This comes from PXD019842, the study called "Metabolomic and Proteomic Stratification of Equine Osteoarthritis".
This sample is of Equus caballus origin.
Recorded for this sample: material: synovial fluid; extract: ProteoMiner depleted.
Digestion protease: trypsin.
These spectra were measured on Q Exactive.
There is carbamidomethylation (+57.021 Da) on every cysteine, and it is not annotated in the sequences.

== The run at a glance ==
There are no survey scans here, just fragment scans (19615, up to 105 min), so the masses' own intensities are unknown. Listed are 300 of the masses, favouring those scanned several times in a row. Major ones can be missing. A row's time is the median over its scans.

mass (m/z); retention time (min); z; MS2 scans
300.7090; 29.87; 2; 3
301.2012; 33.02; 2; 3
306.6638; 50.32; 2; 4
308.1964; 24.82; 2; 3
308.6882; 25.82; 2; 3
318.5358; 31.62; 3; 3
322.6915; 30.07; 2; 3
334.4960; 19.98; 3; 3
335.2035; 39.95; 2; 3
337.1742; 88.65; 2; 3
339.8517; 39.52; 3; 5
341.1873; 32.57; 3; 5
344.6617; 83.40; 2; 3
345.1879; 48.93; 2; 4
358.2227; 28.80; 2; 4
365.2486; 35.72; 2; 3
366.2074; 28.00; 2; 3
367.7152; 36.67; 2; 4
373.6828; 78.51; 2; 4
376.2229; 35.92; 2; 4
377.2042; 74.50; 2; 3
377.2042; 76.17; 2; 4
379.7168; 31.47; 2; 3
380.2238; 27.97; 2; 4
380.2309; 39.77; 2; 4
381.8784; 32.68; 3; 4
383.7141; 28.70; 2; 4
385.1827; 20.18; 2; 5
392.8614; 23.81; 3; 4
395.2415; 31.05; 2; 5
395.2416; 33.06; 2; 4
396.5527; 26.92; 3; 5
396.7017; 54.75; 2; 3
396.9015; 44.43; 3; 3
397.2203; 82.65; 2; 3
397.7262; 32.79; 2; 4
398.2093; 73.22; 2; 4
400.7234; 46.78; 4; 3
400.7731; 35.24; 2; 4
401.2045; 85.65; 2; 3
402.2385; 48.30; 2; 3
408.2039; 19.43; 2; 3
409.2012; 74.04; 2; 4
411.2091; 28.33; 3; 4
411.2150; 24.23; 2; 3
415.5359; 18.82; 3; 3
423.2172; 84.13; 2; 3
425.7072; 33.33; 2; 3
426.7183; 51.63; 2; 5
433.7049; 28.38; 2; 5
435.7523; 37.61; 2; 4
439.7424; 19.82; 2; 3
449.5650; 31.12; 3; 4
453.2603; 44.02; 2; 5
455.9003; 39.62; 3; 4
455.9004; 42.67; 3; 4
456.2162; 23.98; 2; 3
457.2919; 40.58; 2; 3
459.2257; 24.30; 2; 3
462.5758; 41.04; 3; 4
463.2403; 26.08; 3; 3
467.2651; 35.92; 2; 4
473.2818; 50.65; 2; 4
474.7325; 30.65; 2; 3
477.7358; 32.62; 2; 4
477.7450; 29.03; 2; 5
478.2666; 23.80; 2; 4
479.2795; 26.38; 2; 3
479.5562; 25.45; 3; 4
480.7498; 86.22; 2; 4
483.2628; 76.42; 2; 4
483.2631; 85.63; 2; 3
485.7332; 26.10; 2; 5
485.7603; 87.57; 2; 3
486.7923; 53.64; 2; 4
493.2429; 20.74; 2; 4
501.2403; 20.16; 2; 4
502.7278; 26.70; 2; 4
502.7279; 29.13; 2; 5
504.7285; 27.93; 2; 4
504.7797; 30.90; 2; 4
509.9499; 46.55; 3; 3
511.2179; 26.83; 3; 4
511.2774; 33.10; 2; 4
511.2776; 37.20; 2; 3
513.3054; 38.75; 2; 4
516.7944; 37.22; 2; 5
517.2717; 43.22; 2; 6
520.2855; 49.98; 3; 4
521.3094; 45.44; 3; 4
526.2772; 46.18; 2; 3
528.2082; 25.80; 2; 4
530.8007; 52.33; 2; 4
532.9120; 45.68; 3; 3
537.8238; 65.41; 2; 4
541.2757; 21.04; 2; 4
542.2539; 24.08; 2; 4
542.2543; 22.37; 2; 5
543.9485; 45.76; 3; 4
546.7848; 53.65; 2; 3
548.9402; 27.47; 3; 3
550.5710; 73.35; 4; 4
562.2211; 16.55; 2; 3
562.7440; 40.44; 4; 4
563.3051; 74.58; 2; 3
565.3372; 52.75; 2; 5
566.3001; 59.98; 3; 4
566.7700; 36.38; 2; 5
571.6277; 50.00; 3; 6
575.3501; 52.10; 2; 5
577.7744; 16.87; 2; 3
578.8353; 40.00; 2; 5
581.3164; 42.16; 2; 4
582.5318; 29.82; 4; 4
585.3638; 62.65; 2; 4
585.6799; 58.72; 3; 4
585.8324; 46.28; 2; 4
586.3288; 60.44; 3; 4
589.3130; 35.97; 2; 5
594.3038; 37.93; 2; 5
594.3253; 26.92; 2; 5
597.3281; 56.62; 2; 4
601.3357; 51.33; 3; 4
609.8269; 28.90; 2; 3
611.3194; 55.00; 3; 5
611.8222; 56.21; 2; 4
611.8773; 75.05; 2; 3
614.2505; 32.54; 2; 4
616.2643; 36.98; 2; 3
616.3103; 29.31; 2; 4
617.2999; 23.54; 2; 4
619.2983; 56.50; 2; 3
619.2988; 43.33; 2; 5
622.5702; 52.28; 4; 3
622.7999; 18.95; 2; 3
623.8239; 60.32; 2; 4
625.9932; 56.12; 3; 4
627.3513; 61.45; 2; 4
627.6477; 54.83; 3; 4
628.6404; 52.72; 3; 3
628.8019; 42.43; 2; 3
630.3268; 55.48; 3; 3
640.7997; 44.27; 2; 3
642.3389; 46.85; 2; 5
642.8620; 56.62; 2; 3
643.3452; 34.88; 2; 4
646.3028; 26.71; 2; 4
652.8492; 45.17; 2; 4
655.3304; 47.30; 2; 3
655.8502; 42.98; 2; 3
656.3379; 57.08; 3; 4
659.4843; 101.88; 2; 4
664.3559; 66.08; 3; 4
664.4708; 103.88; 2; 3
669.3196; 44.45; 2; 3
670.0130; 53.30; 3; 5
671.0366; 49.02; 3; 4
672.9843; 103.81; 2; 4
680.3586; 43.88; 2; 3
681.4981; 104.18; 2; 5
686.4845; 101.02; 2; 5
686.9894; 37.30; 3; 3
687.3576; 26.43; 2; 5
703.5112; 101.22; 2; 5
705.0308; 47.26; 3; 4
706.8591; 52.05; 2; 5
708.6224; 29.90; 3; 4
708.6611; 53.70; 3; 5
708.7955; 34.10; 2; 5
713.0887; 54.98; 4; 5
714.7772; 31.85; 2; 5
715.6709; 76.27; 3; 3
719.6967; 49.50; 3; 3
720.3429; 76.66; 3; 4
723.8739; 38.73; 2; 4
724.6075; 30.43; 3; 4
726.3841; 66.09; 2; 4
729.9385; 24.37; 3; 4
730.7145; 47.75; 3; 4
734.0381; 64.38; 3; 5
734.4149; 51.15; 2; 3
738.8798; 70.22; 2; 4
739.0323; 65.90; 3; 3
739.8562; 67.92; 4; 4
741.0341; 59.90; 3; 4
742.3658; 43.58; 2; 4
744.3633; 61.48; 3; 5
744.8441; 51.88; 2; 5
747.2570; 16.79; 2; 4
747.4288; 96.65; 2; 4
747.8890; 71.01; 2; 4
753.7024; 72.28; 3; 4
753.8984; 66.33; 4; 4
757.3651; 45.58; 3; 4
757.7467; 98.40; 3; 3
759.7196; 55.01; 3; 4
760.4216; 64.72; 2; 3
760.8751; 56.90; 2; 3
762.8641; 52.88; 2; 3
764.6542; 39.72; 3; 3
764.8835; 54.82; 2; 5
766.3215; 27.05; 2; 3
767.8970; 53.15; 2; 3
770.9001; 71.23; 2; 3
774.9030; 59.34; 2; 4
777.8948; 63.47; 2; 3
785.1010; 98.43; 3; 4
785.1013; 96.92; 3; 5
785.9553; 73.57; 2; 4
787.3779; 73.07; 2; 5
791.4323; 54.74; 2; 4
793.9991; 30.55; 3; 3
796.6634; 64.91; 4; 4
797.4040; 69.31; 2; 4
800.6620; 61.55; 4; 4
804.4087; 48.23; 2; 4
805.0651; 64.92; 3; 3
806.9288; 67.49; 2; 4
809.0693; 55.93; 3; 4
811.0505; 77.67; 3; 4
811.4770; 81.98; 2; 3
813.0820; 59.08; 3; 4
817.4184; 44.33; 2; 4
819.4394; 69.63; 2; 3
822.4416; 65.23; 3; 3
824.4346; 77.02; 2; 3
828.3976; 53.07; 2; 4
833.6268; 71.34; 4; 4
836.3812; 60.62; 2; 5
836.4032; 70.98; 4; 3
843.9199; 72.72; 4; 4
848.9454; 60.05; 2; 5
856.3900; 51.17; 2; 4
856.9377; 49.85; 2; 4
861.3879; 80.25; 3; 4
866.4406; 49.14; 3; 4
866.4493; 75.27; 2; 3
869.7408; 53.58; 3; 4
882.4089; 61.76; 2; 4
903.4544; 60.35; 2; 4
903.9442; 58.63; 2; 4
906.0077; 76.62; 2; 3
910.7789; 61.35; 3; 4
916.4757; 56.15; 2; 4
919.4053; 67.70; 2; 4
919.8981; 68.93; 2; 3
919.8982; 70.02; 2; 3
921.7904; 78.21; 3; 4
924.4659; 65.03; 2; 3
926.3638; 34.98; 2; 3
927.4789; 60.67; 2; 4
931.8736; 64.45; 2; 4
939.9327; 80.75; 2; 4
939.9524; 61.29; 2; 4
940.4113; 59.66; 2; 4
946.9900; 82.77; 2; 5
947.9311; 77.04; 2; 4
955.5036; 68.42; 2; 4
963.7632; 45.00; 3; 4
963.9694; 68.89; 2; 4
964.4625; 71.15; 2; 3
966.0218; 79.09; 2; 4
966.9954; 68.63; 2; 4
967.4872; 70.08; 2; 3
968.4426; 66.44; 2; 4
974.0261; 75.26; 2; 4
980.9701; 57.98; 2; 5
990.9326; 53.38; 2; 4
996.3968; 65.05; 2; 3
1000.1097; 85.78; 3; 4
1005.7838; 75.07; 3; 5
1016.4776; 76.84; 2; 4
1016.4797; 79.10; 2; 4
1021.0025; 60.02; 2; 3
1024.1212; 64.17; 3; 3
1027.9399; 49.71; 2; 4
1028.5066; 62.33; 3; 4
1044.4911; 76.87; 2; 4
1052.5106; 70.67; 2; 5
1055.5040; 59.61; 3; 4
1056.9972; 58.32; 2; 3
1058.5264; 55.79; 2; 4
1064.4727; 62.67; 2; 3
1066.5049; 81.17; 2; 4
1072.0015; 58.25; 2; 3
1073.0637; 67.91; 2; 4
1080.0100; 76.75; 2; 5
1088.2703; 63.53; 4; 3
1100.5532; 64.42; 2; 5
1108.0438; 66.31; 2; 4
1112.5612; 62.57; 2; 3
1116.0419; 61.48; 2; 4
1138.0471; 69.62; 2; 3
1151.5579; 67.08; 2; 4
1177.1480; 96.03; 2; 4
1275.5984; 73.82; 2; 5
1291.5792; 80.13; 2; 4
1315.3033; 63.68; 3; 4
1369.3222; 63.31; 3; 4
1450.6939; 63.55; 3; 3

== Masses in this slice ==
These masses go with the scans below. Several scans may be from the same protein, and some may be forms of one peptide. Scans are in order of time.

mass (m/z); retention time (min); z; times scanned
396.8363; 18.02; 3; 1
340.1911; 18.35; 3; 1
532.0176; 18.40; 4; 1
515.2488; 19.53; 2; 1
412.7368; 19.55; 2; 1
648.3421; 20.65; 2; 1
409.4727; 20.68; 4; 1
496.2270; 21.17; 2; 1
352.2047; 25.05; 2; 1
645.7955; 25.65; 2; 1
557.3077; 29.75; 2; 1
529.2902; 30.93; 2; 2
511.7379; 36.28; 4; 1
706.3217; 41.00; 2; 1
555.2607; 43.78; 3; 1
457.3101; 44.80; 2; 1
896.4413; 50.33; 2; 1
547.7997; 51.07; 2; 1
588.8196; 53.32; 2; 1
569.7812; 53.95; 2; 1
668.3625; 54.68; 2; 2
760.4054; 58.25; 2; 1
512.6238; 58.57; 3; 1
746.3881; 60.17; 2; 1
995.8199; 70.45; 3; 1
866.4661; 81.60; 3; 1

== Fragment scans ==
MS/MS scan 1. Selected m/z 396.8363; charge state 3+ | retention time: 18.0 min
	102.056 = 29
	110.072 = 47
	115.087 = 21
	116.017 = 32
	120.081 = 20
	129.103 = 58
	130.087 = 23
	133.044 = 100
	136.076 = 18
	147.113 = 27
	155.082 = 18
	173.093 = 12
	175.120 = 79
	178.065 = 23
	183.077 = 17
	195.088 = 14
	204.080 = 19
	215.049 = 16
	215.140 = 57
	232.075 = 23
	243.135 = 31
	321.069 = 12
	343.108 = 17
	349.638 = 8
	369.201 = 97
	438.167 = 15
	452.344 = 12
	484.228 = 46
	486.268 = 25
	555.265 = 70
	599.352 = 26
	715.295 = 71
Best match: LEACCADGHR
How sure: very high
Marked peaks: 175.120 -> y1, 369.201 -> y3, 484.228 -> y4, 555.265 -> y5, 715.295 -> y6, 438.167 -> y7++, 243.135 -> b2, 349.638 -> y6-NH3++, 215.140 -> a2, 195.088 -> int GH, 204.080 -> int AC-CO, 232.075 -> int AC, 321.069 -> int CC, 102.056 -> Imm-E, 110.072 -> Imm-H, 133.044 -> Imm-C(cam)

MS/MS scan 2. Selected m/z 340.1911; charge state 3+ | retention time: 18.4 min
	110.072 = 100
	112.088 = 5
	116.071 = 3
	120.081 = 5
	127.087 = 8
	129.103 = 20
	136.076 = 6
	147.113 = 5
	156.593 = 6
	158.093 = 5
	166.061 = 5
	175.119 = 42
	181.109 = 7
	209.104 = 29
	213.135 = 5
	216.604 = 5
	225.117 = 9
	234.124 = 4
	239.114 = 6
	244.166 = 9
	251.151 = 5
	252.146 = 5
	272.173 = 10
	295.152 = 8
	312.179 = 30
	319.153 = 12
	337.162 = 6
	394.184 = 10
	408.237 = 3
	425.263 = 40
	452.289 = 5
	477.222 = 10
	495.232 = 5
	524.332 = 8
Best match: HAQGTVLHR
How sure: very high
Marked peaks: 175.119 -> y1, 312.179 -> y2, 156.593 -> y2++, 425.263 -> y3, 213.135 -> y3++, 524.332 -> y4, 209.104 -> b2, 337.162 -> b3, 394.184 -> b4, 495.232 -> b5, 158.093 -> y1-NH3, 295.152 -> y2-NH3, 408.237 -> y3-NH3, 319.153 -> b3-H2O, 477.222 -> b5-H2O, 239.114 -> b5-H2O++, 181.109 -> a2, 251.151 -> int LH, 110.072 -> Imm-H, 112.088 -> Imm-R-NH3

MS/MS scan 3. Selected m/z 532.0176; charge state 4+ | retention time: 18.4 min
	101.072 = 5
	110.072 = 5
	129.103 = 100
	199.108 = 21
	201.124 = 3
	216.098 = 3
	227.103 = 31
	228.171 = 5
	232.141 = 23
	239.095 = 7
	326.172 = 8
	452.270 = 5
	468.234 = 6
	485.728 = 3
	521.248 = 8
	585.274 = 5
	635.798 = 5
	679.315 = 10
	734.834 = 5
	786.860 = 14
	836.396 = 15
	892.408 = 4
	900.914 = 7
Best match: VKPEVSQSTQAHESNRDGR
How sure: very high
Marked peaks: 232.141 -> y2, 485.728 -> y8++, 521.248 -> y9++, 585.274 -> y10++, 635.798 -> y11++, 679.315 -> y12++, 786.860 -> y14++, 836.396 -> y15++, 900.914 -> y16++, 228.171 -> b2, 734.834 -> y13-NH3++, 892.408 -> y16-NH3++, 326.172 -> int PEV, 101.072 -> Imm-Q, 110.072 -> Imm-H

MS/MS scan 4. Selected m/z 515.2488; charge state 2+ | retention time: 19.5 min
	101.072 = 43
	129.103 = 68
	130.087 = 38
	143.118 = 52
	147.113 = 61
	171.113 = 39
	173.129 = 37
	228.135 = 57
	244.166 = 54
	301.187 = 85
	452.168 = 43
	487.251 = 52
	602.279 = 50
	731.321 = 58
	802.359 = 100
Best match: GAVAEDGEGPK
How sure: very high
Marked peaks: 147.113 -> y1, 244.166 -> y2, 301.187 -> y3, 487.251 -> y5, 602.279 -> y6, 731.321 -> y7, 802.359 -> y8, 228.135 -> b3, 129.103 -> y1-H2O, 130.087 -> y1-NH3, 101.072 -> a2, 143.118 -> int AV-CO, 171.113 -> int AV

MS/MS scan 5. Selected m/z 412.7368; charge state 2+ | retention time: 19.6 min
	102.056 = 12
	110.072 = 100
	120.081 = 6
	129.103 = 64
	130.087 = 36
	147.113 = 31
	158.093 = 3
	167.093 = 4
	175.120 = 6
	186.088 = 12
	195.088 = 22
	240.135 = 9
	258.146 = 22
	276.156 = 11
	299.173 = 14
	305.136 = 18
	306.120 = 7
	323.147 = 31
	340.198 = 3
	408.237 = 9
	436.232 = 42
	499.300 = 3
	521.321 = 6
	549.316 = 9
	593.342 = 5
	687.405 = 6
Best match: HGQLIEK
How sure: very high
Marked peaks: 147.113 -> y1, 276.156 -> y2, 687.405 -> y6, 195.088 -> b2, 323.147 -> b3, 436.232 -> b4, 549.316 -> b5, 129.103 -> y1-H2O, 130.087 -> y1-NH3, 258.146 -> y2-H2O, 305.136 -> b3-H2O, 306.120 -> b3-NH3, 167.093 -> a2, 408.237 -> a4, 521.321 -> a5, 158.093 -> int GQ-CO, 186.088 -> int GQ, 299.173 -> int GQL, 102.056 -> Imm-E, 110.072 -> Imm-H

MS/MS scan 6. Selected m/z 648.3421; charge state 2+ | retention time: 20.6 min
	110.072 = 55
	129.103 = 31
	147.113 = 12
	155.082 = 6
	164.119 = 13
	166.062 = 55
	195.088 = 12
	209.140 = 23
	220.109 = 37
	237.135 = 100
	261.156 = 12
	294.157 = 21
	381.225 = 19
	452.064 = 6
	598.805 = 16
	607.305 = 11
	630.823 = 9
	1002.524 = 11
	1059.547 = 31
Best match: VHGPGIQSGTTNK
How sure: very high
Marked peaks: 147.113 -> y1, 261.156 -> y2, 607.305 -> y6, 1002.524 -> y10, 1059.547 -> y11, 598.805 -> y12++, 237.135 -> b2, 294.157 -> b3, 129.103 -> y1-H2O, 209.140 -> a2, 155.082 -> int GP, 195.088 -> int HG, 110.072 -> Imm-H

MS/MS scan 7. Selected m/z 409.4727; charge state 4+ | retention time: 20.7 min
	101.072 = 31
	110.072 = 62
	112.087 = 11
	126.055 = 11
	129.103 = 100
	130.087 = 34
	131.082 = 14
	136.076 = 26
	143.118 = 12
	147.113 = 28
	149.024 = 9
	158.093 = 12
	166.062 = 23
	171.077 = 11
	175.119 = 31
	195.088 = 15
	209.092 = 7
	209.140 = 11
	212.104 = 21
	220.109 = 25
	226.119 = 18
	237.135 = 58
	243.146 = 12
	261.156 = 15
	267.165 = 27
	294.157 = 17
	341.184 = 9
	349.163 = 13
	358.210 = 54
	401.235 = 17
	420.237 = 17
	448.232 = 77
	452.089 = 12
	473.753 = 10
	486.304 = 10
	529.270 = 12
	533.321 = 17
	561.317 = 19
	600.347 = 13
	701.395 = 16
Compared with scan 6, this peptide measures about 339.19 Da heavier. The peaks in common include scan 6's b2, b3, y1 and y2.
Best match: VHGPGIQSGTTNKPNK
How sure: very high
Marked peaks: 147.113 -> y1, 261.156 -> y2, 131.082 -> y2++, 358.210 -> y3, 486.304 -> y4, 600.347 -> y5, 701.395 -> y6, 473.753 -> y9++, 237.135 -> b2, 294.157 -> b3, 448.232 -> b5, 561.317 -> b6, 129.103 -> y1-H2O, 130.087 -> y1-NH3, 243.146 -> y2-H2O, 341.184 -> y3-NH3, 529.270 -> y10-NH3++, 209.140 -> a2, 420.237 -> a5, 533.321 -> a6, 195.088 -> int HG, 212.104 -> int PN, 349.163 -> int HGPG, 101.072 -> Imm-Q, 110.072 -> Imm-H

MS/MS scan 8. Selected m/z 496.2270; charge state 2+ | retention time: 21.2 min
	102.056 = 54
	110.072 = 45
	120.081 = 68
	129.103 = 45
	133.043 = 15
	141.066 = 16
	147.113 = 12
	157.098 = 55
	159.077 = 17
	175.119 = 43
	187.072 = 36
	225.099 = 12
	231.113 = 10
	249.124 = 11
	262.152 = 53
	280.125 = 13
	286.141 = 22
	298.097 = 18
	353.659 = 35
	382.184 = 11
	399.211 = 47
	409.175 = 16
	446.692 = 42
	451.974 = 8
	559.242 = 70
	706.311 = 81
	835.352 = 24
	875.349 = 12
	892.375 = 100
Best match: VGEFCHSR
How sure: very high
Marked peaks: 175.119 -> y1, 262.152 -> y2, 399.211 -> y3, 559.242 -> y4, 280.125 -> y4++, 706.311 -> y5, 353.659 -> y5++, 835.352 -> y6, 892.375 -> y7, 446.692 -> y7++, 157.098 -> b2, 286.141 -> b3, 382.184 -> y3-NH3, 875.349 -> y7-NH3, 129.103 -> a2, 159.077 -> int GE-CO, 187.072 -> int GE, 225.099 -> int HS, 298.097 -> int CH, 102.056 -> Imm-E, 110.072 -> Imm-H, 120.081 -> Imm-F, 133.043 -> Imm-C(cam)

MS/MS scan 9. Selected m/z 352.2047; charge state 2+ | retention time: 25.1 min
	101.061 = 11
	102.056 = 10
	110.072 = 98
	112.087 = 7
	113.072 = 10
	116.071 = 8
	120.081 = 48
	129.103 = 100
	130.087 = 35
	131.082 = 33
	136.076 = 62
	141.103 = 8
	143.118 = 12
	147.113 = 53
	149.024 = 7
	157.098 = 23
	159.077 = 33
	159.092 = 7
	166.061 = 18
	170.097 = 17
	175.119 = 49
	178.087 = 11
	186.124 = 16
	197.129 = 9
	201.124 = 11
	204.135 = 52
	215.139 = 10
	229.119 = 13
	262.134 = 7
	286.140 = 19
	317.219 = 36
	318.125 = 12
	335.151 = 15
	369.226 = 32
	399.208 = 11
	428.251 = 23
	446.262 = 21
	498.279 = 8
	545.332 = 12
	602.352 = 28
Best match: TGVELGK
How sure: very high
Marked peaks: 147.113 -> y1, 204.135 -> y2, 317.219 -> y3, 446.262 -> y4, 545.332 -> y5, 602.352 -> y6, 159.077 -> b2, 129.103 -> y1-H2O, 130.087 -> y1-NH3, 186.124 -> y2-H2O, 428.251 -> y4-H2O, 131.082 -> a2, 286.140 -> int GVE, 102.056 -> Imm-E

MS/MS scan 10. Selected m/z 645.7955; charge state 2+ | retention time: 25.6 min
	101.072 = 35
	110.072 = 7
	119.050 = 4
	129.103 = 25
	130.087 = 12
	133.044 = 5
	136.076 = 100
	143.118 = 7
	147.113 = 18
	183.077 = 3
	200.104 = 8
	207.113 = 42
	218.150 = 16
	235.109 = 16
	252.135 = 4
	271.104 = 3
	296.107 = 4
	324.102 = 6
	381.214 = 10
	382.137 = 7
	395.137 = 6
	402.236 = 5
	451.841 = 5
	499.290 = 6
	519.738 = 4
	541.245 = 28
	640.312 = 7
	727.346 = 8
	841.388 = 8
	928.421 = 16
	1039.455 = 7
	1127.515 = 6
Best match: YAQSNSVCYAK
How sure: very high
Marked peaks: 147.113 -> y1, 218.150 -> y2, 381.214 -> y3, 541.245 -> y4, 640.312 -> y5, 727.346 -> y6, 841.388 -> y7, 928.421 -> y8, 1127.515 -> y10, 235.109 -> b2, 129.103 -> y1-H2O, 130.087 -> y1-NH3, 1039.455 -> y9-NH3, 519.738 -> y9-H2O++, 207.113 -> a2, 200.104 -> int AQ, 296.107 -> int CY-CO, 324.102 -> int CY, 395.137 -> int CYA, 101.072 -> Imm-Q, 133.044 -> Imm-C(cam), 136.076 -> Imm-Y

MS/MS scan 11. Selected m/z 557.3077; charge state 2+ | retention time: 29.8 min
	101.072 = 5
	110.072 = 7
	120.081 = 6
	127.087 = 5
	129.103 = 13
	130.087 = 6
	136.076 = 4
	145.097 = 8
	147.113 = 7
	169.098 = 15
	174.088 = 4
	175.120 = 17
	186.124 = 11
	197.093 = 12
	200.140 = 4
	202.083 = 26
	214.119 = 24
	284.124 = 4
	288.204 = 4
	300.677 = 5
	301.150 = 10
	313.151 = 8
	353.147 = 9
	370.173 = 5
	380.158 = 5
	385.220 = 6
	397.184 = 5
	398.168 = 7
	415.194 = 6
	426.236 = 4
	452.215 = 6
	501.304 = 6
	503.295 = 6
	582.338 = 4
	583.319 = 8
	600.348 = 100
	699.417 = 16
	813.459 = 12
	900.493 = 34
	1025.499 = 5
Best match: VNSNVPTNIR
How sure: very high
Marked peaks: 175.120 -> y1, 288.204 -> y2, 503.295 -> y4, 600.348 -> y5, 300.677 -> y5++, 699.417 -> y6, 813.459 -> y7, 900.493 -> y8, 214.119 -> b2, 301.150 -> b3, 415.194 -> b4, 385.220 -> y3-NH3, 582.338 -> y5-H2O, 583.319 -> y5-NH3, 197.093 -> b2-NH3, 284.124 -> b3-NH3, 397.184 -> b4-H2O, 398.168 -> b4-NH3, 186.124 -> a2, 174.088 -> int NS-CO, 202.083 -> int NS, 313.151 -> int PTN, 426.236 -> int PTNI

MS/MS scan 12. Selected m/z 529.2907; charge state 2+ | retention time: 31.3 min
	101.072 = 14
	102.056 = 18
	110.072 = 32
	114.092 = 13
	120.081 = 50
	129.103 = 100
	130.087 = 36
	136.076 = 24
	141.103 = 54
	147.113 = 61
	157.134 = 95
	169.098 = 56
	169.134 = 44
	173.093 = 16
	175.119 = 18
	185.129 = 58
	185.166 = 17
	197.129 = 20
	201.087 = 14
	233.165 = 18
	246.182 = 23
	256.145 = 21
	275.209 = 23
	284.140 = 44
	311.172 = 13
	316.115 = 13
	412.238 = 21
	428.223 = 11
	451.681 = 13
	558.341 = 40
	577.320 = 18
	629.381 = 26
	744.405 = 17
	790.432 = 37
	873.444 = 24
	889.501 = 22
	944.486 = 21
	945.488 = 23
Best match: LAEDAPWKK
How sure: very high
Marked peaks: 147.113 -> y1, 275.209 -> y2, 558.341 -> y4, 629.381 -> y5, 744.405 -> y6, 873.444 -> y7, 944.486 -> y8, 185.129 -> b2, 129.103 -> y1-H2O, 130.087 -> y1-NH3, 428.223 -> y7-H2O++, 157.134 -> a2, 316.115 -> int AED, 412.238 -> int PWK, 102.056 -> Imm-E, 945.488 -> y8 isotope

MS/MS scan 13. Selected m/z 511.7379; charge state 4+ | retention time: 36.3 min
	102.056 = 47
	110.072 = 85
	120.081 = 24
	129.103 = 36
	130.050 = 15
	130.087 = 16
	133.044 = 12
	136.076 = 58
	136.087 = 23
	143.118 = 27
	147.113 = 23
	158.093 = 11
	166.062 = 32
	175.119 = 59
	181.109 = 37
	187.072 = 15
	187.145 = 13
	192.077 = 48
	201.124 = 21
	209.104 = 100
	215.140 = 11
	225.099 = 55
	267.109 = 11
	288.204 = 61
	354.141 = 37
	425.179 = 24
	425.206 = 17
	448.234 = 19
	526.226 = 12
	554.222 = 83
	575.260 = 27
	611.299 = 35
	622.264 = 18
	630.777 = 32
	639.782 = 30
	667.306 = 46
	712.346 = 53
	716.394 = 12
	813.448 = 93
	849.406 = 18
Best match: SHEAEIVEGENHTYCIR
How sure: very high
Marked peaks: 175.119 -> y1, 288.204 -> y2, 448.234 -> y3, 611.299 -> y4, 712.346 -> y5, 849.406 -> y6, 425.206 -> y6++, 575.260 -> y9++, 639.782 -> y10++, 225.099 -> b2, 354.141 -> b3, 425.179 -> b4, 554.222 -> b5, 667.306 -> b6, 158.093 -> y1-NH3, 630.777 -> y10-H2O++, 526.226 -> a5, 187.072 -> int EG, 267.109 -> int HE, 102.056 -> Imm-E, 110.072 -> Imm-H, 133.044 -> Imm-C(cam), 136.076 -> Imm-Y

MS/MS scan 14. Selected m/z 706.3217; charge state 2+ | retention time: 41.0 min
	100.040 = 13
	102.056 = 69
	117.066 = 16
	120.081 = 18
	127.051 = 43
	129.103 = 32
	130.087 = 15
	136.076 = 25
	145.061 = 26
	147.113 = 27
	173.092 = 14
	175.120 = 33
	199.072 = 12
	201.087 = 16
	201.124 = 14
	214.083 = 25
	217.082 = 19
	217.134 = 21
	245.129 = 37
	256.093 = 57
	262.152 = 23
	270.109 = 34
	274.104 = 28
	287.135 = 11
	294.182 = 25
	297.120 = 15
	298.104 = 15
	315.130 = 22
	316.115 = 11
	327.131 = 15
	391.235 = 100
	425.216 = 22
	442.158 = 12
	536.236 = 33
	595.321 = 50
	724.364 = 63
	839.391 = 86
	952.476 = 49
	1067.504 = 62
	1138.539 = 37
Best match: GSEADIDEGLYSR
How sure: very high
Marked peaks: 175.120 -> y1, 262.152 -> y2, 425.216 -> y3, 595.321 -> y5, 724.364 -> y6, 839.391 -> y7, 952.476 -> y8, 1067.504 -> y9, 1138.539 -> y10, 145.061 -> b2, 274.104 -> b3, 127.051 -> b2-H2O, 256.093 -> b3-H2O, 327.131 -> b4-H2O, 442.158 -> b5-H2O, 117.066 -> a2, 173.092 -> int EA-CO, 199.072 -> int SE-H2O, 201.087 -> int EA, 217.082 -> int SE, 298.104 -> int EAD-H2O, 316.115 -> int EAD, 102.056 -> Imm-E, 136.076 -> Imm-Y

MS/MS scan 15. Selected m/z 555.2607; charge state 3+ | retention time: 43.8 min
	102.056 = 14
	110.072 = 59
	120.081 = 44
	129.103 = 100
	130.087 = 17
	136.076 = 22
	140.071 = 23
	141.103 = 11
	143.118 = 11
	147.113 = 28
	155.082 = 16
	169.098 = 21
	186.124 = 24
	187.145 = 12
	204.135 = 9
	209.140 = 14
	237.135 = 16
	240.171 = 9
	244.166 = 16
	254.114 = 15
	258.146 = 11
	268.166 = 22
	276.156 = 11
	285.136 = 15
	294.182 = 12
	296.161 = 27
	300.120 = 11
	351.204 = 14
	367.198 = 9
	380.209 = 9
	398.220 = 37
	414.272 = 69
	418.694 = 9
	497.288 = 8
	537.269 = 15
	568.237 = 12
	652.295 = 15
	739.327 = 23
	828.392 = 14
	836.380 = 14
Best match: LFHVSEDPSDFNEK
How sure: very high
Marked peaks: 147.113 -> y1, 276.156 -> y2, 537.269 -> y4, 652.295 -> y5, 739.327 -> y6, 836.380 -> y7, 418.694 -> y7++, 398.220 -> b3, 497.288 -> b4, 828.392 -> b7, 129.103 -> y1-H2O, 130.087 -> y1-NH3, 258.146 -> y2-H2O, 380.209 -> b3-H2O, 300.120 -> int DPS, 102.056 -> Imm-E, 110.072 -> Imm-H, 120.081 -> Imm-F

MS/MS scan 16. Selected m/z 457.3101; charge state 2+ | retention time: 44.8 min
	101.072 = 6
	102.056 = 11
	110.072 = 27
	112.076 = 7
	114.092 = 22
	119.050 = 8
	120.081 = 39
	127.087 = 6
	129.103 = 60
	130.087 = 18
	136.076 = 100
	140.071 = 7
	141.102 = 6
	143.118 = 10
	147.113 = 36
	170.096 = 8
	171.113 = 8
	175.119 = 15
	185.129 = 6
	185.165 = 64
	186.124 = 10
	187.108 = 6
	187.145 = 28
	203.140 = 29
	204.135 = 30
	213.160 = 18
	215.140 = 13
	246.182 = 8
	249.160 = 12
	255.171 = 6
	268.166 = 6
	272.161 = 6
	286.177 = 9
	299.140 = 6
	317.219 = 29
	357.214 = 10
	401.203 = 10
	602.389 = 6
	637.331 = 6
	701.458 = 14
Best match: LVVATIAVK
How sure: very high
Marked peaks: 147.113 -> y1, 246.182 -> y2, 317.219 -> y3, 602.389 -> y6, 701.458 -> y7, 213.160 -> b2, 129.103 -> y1-H2O, 130.087 -> y1-NH3, 185.165 -> a2, 268.166 -> int ATI-H2O, 272.161 -> int VAT, 286.177 -> int ATI, 357.214 -> int ATIA

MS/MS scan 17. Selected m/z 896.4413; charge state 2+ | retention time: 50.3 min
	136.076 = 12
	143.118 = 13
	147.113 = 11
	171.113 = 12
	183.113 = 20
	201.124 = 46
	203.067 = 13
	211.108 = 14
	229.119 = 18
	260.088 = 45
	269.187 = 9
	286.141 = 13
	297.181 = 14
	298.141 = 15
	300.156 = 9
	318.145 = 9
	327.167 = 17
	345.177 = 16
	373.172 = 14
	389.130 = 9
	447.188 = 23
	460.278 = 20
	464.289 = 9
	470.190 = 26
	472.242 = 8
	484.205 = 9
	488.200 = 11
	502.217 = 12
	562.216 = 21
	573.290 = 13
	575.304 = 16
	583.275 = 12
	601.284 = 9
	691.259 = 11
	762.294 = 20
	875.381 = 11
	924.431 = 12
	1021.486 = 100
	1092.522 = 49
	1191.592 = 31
Best match: EVSDGIVAPGYEDEALK
How sure: very high
Marked peaks: 147.113 -> y1, 460.278 -> y4, 575.304 -> y5, 924.431 -> y8, 1021.486 -> y9, 1092.522 -> y10, 1191.592 -> y11, 229.119 -> b2, 488.200 -> b5, 601.284 -> b6, 211.108 -> b2-H2O, 298.141 -> b3-H2O, 470.190 -> b5-H2O, 583.275 -> b6-H2O, 201.124 -> a2, 573.290 -> a6, 143.118 -> int GI-CO, 171.113 -> int GI, 203.067 -> int SD, 260.088 -> int SDG, 286.141 -> int DGI, 318.145 -> int PGY, 373.172 -> int SDGI, 447.188 -> int PGYE, 562.216 -> int PGYED, 691.259 -> int PGYEDE, 136.076 -> Imm-Y

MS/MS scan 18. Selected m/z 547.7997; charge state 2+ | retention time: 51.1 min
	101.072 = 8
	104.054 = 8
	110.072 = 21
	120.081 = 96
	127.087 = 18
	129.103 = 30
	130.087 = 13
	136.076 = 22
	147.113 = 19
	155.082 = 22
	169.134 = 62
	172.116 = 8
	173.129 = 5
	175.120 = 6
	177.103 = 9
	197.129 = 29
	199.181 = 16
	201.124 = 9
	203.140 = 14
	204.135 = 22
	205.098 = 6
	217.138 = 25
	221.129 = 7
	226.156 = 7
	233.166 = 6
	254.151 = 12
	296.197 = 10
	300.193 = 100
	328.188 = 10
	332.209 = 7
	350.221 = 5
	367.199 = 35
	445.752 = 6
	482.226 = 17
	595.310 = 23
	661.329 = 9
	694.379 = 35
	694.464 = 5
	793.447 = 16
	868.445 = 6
Best match: FGPVVIDYGK
How sure: very high
Marked peaks: 147.113 -> y1, 204.135 -> y2, 367.199 -> y3, 482.226 -> y4, 595.310 -> y5, 694.379 -> y6, 793.447 -> y7, 445.752 -> y8++, 205.098 -> b2, 129.103 -> y1-H2O, 130.087 -> y1-NH3, 177.103 -> a2, 127.087 -> int GP-CO, 155.082 -> int GP, 169.134 -> int PV-CO, 197.129 -> int PV, 254.151 -> int GPV, 296.197 -> int PVV, 328.188 -> int VID, 120.081 -> Imm-F, 136.076 -> Imm-Y

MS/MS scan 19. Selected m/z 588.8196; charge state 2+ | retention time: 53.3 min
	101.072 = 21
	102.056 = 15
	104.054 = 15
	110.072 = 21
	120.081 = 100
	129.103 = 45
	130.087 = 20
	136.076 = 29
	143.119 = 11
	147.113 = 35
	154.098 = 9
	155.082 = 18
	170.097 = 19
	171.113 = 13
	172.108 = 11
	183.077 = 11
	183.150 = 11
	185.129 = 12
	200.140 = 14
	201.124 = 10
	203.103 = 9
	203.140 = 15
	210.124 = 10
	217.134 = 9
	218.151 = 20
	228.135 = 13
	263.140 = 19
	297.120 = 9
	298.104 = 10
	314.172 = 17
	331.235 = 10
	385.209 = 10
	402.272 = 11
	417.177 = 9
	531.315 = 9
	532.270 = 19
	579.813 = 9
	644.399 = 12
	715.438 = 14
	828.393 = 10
Best match: QADFAIEALAK
How sure: low
Lower-ranked matches: QADFALEALAK, low
Mass alone cannot separate the I and L versions.
Marked peaks under the best match: 147.113 -> y1, 218.151 -> y2, 331.235 -> y3, 402.272 -> y4, 531.315 -> y5, 644.399 -> y6, 715.438 -> y7, 129.103 -> y1-H2O, 130.087 -> y1-NH3, 200.140 -> y2-H2O, 201.124 -> y2-NH3, 183.077 -> b2-NH3, 297.120 -> b3-H2O, 298.104 -> b3-NH3, 828.393 -> b8-H2O, 101.072 -> a1, 172.108 -> a2, 579.813 -> precursor-H2O++, 185.129 -> int AI, 314.172 -> int AIE, 385.209 -> int AIEA, 102.056 -> Imm-E, 120.081 -> Imm-F

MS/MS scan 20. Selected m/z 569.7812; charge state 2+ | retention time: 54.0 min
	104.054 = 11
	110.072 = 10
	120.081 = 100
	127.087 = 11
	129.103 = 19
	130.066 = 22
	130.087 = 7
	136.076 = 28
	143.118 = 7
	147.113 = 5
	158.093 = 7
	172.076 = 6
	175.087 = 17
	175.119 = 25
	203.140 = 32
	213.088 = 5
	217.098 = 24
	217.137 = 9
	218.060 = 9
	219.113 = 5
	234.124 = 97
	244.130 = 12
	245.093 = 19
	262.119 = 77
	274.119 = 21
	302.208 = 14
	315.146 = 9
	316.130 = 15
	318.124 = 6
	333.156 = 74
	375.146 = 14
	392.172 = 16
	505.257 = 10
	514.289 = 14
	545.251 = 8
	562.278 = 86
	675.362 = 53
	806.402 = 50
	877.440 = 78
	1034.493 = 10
Best match: NFAMIGLGCR
How sure: very high
Marked peaks: 175.119 -> y1, 392.172 -> y3, 505.257 -> y4, 562.278 -> y5, 675.362 -> y6, 806.402 -> y7, 877.440 -> y8, 262.119 -> b2, 333.156 -> b3, 158.093 -> y1-NH3, 318.124 -> y2-NH3, 375.146 -> y3-NH3, 545.251 -> y5-NH3, 245.093 -> b2-NH3, 315.146 -> b3-H2O, 316.130 -> b3-NH3, 234.124 -> a2, 218.060 -> int GC, 219.113 -> int FA, 104.054 -> Imm-M, 120.081 -> Imm-F

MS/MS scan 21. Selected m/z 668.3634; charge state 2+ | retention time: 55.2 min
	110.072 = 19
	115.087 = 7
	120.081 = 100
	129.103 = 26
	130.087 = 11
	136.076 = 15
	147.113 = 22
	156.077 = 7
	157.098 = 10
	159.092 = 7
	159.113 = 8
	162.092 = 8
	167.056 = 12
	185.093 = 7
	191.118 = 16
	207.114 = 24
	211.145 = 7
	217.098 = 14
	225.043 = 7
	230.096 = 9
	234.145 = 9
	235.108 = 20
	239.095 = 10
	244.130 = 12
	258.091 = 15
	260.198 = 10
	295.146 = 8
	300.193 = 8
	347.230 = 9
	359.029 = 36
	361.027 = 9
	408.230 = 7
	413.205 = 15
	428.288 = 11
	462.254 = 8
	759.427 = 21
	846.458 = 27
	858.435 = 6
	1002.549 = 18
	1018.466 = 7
Best match: FSVGVSPSLDLSK
How sure: very high
Marked peaks: 147.113 -> y1, 234.145 -> y2, 347.230 -> y3, 462.254 -> y4, 759.427 -> y7, 846.458 -> y8, 1002.549 -> y10, 235.108 -> b2, 129.103 -> y1-H2O, 130.087 -> y1-NH3, 217.098 -> b2-H2O, 207.114 -> a2, 157.098 -> int VG, 185.093 -> int SP, 244.130 -> int SVG, 413.205 -> int PSLD, 120.081 -> Imm-F

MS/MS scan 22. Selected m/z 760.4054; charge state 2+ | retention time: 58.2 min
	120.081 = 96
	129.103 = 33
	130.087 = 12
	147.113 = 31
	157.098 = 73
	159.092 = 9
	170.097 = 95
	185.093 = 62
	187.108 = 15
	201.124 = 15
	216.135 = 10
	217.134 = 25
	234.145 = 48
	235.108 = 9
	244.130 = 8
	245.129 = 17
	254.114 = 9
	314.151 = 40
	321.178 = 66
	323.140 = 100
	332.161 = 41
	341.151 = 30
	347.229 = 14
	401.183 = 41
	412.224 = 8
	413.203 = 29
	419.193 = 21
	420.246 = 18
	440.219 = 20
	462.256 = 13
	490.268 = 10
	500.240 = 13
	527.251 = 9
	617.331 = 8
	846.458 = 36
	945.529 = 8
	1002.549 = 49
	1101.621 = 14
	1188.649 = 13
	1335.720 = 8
Compared with scan 21, the neutral mass is about 184.08 Da heavier. The peaks in common include that scan's y1, y2, y3, y4, y8 and y10. Moved by the same mass: that scan's b2 to 419.193 (b4 here).
Best match: SPFSVGVSPSLDLSK
How sure: very high
Marked peaks: 147.113 -> y1, 234.145 -> y2, 347.229 -> y3, 462.256 -> y4, 846.458 -> y8, 945.529 -> y9, 1002.549 -> y10, 1101.621 -> y11, 1188.649 -> y12, 1335.720 -> y13, 185.093 -> b2, 332.161 -> b3, 419.193 -> b4, 129.103 -> y1-H2O, 130.087 -> y1-NH3, 216.135 -> y2-H2O, 314.151 -> b3-H2O, 401.183 -> b4-H2O, 157.098 -> a2, 187.108 -> int SV, 201.124 -> int SL, 217.134 -> int PF-CO, 235.108 -> int FS, 244.130 -> int SVG, 245.129 -> int PF, 413.203 -> int PSLD, 120.081 -> Imm-F

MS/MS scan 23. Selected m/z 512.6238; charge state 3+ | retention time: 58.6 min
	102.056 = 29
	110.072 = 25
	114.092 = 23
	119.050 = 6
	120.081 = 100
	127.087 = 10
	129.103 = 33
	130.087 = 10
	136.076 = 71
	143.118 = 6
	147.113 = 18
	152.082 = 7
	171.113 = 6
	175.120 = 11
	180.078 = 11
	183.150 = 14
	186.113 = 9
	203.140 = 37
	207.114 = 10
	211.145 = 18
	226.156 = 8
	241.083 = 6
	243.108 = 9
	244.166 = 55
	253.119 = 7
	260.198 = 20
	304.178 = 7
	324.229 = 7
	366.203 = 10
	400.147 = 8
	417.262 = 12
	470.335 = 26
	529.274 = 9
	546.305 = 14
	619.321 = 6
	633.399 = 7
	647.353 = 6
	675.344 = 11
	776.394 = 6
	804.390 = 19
Best match: RFLEEEVYPLLK
How sure: very high
Marked peaks: 147.113 -> y1, 260.198 -> y2, 470.335 -> y4, 633.399 -> y5, 304.178 -> b2, 417.262 -> b3, 546.305 -> b4, 675.344 -> b5, 804.390 -> b6, 129.103 -> y1-H2O, 130.087 -> y1-NH3, 529.274 -> b4-NH3, 647.353 -> a5, 776.394 -> a6, 183.150 -> int PL-CO, 211.145 -> int PL, 324.229 -> int PLL, 102.056 -> Imm-E, 120.081 -> Imm-F, 136.076 -> Imm-Y

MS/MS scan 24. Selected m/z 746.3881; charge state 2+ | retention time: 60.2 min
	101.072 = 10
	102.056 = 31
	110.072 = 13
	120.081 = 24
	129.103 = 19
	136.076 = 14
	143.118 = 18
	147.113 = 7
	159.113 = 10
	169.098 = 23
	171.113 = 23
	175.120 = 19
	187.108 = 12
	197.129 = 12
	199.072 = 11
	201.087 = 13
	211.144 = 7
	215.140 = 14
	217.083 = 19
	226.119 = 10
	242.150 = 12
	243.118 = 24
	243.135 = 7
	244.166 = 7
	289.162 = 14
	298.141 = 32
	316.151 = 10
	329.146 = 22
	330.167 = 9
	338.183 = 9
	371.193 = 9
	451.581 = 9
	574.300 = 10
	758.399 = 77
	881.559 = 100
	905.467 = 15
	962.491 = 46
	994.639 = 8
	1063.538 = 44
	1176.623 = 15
Best match: VSELTGFPQMLGGR
How sure: very high
Marked peaks: 175.120 -> y1, 289.162 -> y3, 758.399 -> y7, 905.467 -> y8, 962.491 -> y9, 1063.538 -> y10, 1176.623 -> y11, 187.108 -> b2, 316.151 -> b3, 371.193 -> y7-NH3++, 169.098 -> b2-H2O, 298.141 -> b3-H2O, 159.113 -> a2, 143.118 -> int LG-CO, 171.113 -> int LG, 197.129 -> int LT-H2O, 199.072 -> int SE-H2O, 215.140 -> int LT, 217.083 -> int SE, 226.119 -> int PQ, 243.135 -> int EL, 330.167 -> int SEL, 101.072 -> Imm-Q, 102.056 -> Imm-E, 120.081 -> Imm-F

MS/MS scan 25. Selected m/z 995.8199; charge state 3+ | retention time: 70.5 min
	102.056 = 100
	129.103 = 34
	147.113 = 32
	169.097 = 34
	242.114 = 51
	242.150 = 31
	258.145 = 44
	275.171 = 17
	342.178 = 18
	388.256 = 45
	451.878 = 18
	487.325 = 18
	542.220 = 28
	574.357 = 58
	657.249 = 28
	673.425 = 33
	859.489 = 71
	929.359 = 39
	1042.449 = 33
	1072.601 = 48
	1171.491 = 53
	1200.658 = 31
Best match: [+42.0106]-SEPGSGGGEDGSAGLEVSAVQNVADVSVLQK
How sure: high
Marked peaks: 147.113 -> y1, 275.171 -> y2, 388.256 -> y3, 487.325 -> y4, 574.357 -> y5, 673.425 -> y6, 859.489 -> y8, 1072.601 -> y10, 1200.658 -> y11, 129.103 -> y1-H2O, 258.145 -> y2-NH3, 102.056 -> a1, 242.114 -> int PGS, 242.150 -> int LQ, 342.178 -> int VQN

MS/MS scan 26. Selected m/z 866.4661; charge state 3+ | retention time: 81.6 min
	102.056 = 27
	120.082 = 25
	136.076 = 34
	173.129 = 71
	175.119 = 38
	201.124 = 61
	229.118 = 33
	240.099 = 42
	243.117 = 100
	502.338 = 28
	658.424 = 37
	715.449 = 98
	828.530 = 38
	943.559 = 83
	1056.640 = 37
Best match: TVGSPDVTVEEAVEQIDIGGVTLLR
How sure: high
Marked peaks: 175.119 -> y1, 502.338 -> y4, 658.424 -> y6, 715.449 -> y7, 828.530 -> y8, 943.559 -> y9, 1056.640 -> y10, 201.124 -> b2, 173.129 -> a2, 229.118 -> int VE, 102.056 -> Imm-E

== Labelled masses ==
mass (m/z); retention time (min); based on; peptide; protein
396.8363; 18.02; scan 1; LEACCADGHR; FBLN1
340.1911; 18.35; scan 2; HAQGTVLHR; CORO7
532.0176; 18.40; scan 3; VKPEVSQSTQAHESNRDGR; CORO7
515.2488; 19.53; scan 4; GAVAEDGEGPK; APEX1
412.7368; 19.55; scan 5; HGQLIEK; XPO1
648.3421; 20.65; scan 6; VHGPGIQSGTTNK; FLNA
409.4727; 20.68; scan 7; VHGPGIQSGTTNKPNK; FLNA
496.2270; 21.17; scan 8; VGEFCHSR; UBA1
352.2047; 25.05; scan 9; TGVELGK; FLNA
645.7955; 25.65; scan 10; YAQSNSVCYAK; ATIC
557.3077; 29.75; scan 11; VNSNVPTNIR; FGB
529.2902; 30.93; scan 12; LAEDAPWKK; FLNA
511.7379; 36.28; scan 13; SHEAEIVEGENHTYCIR; FLNA
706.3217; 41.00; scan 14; GSEADIDEGLYSR; UBA1
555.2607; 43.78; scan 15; LFHVSEDPSDFNEK; AGL
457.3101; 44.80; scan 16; LVVATIAVK; ATIC
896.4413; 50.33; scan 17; EVSDGIVAPGYEDEALK; ATIC
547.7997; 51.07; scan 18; FGPVVIDYGK; DYNC1H1
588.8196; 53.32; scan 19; QADFAIEALAK (I or L uncertain); MYH9
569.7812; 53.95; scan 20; NFAMIGLGCR; UBA1
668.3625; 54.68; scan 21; FSVGVSPSLDLSK; FLNA
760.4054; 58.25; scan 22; SPFSVGVSPSLDLSK; FLNA
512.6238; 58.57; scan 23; RFLEEEVYPLLK; Adenylosuccinate lyase (K9K2I6)
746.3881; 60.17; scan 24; VSELTGFPQMLGGR; ATIC
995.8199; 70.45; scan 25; [+42.0106]-SEPGSGGGEDGSAGLEVSAVQNVADVSVLQK; DYNC1H1
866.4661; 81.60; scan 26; TVGSPDVTVEEAVEQIDIGGVTLLR; ATIC

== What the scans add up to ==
- Scans 2 and 3: 2 peptides of Coronin (CORO7, F7ALQ9). These scans cover residues 199-217 and 473-481 of its 1008 residues.
- Scans 6, 7, 9, 12, 13, 21 and 22: 7 peptides of Filamin A (FLNA, F7BH02). These scans cover residues 35-43, 885-891, 959-973, 1360-1375 and 2185-2201 of its 2647 residues.
- Scans 8, 14 and 20: 3 peptides of Ubiquitin-like modifier-activating enzyme 1 (UBA1, A0A9L0SGW6). These scans cover residues 5-17, 135-142 and 446-455 of its 1018 residues.
- Scans 10, 16, 17, 24 and 26: 5 peptides of Bifunctional purine biosynthesis protein ATIC (ATIC, F7C555). These scans cover residues 51-64, 109-133, 336-352 and 418-437 of its 618 residues.
- Scans 18 and 25: 2 peptides of Cytoplasmic dynein 1 heavy chain 1 (DYNC1H1, A0A9L0TRH1). These scans cover residues 2-32 and 1102-1111 of its 4619 residues.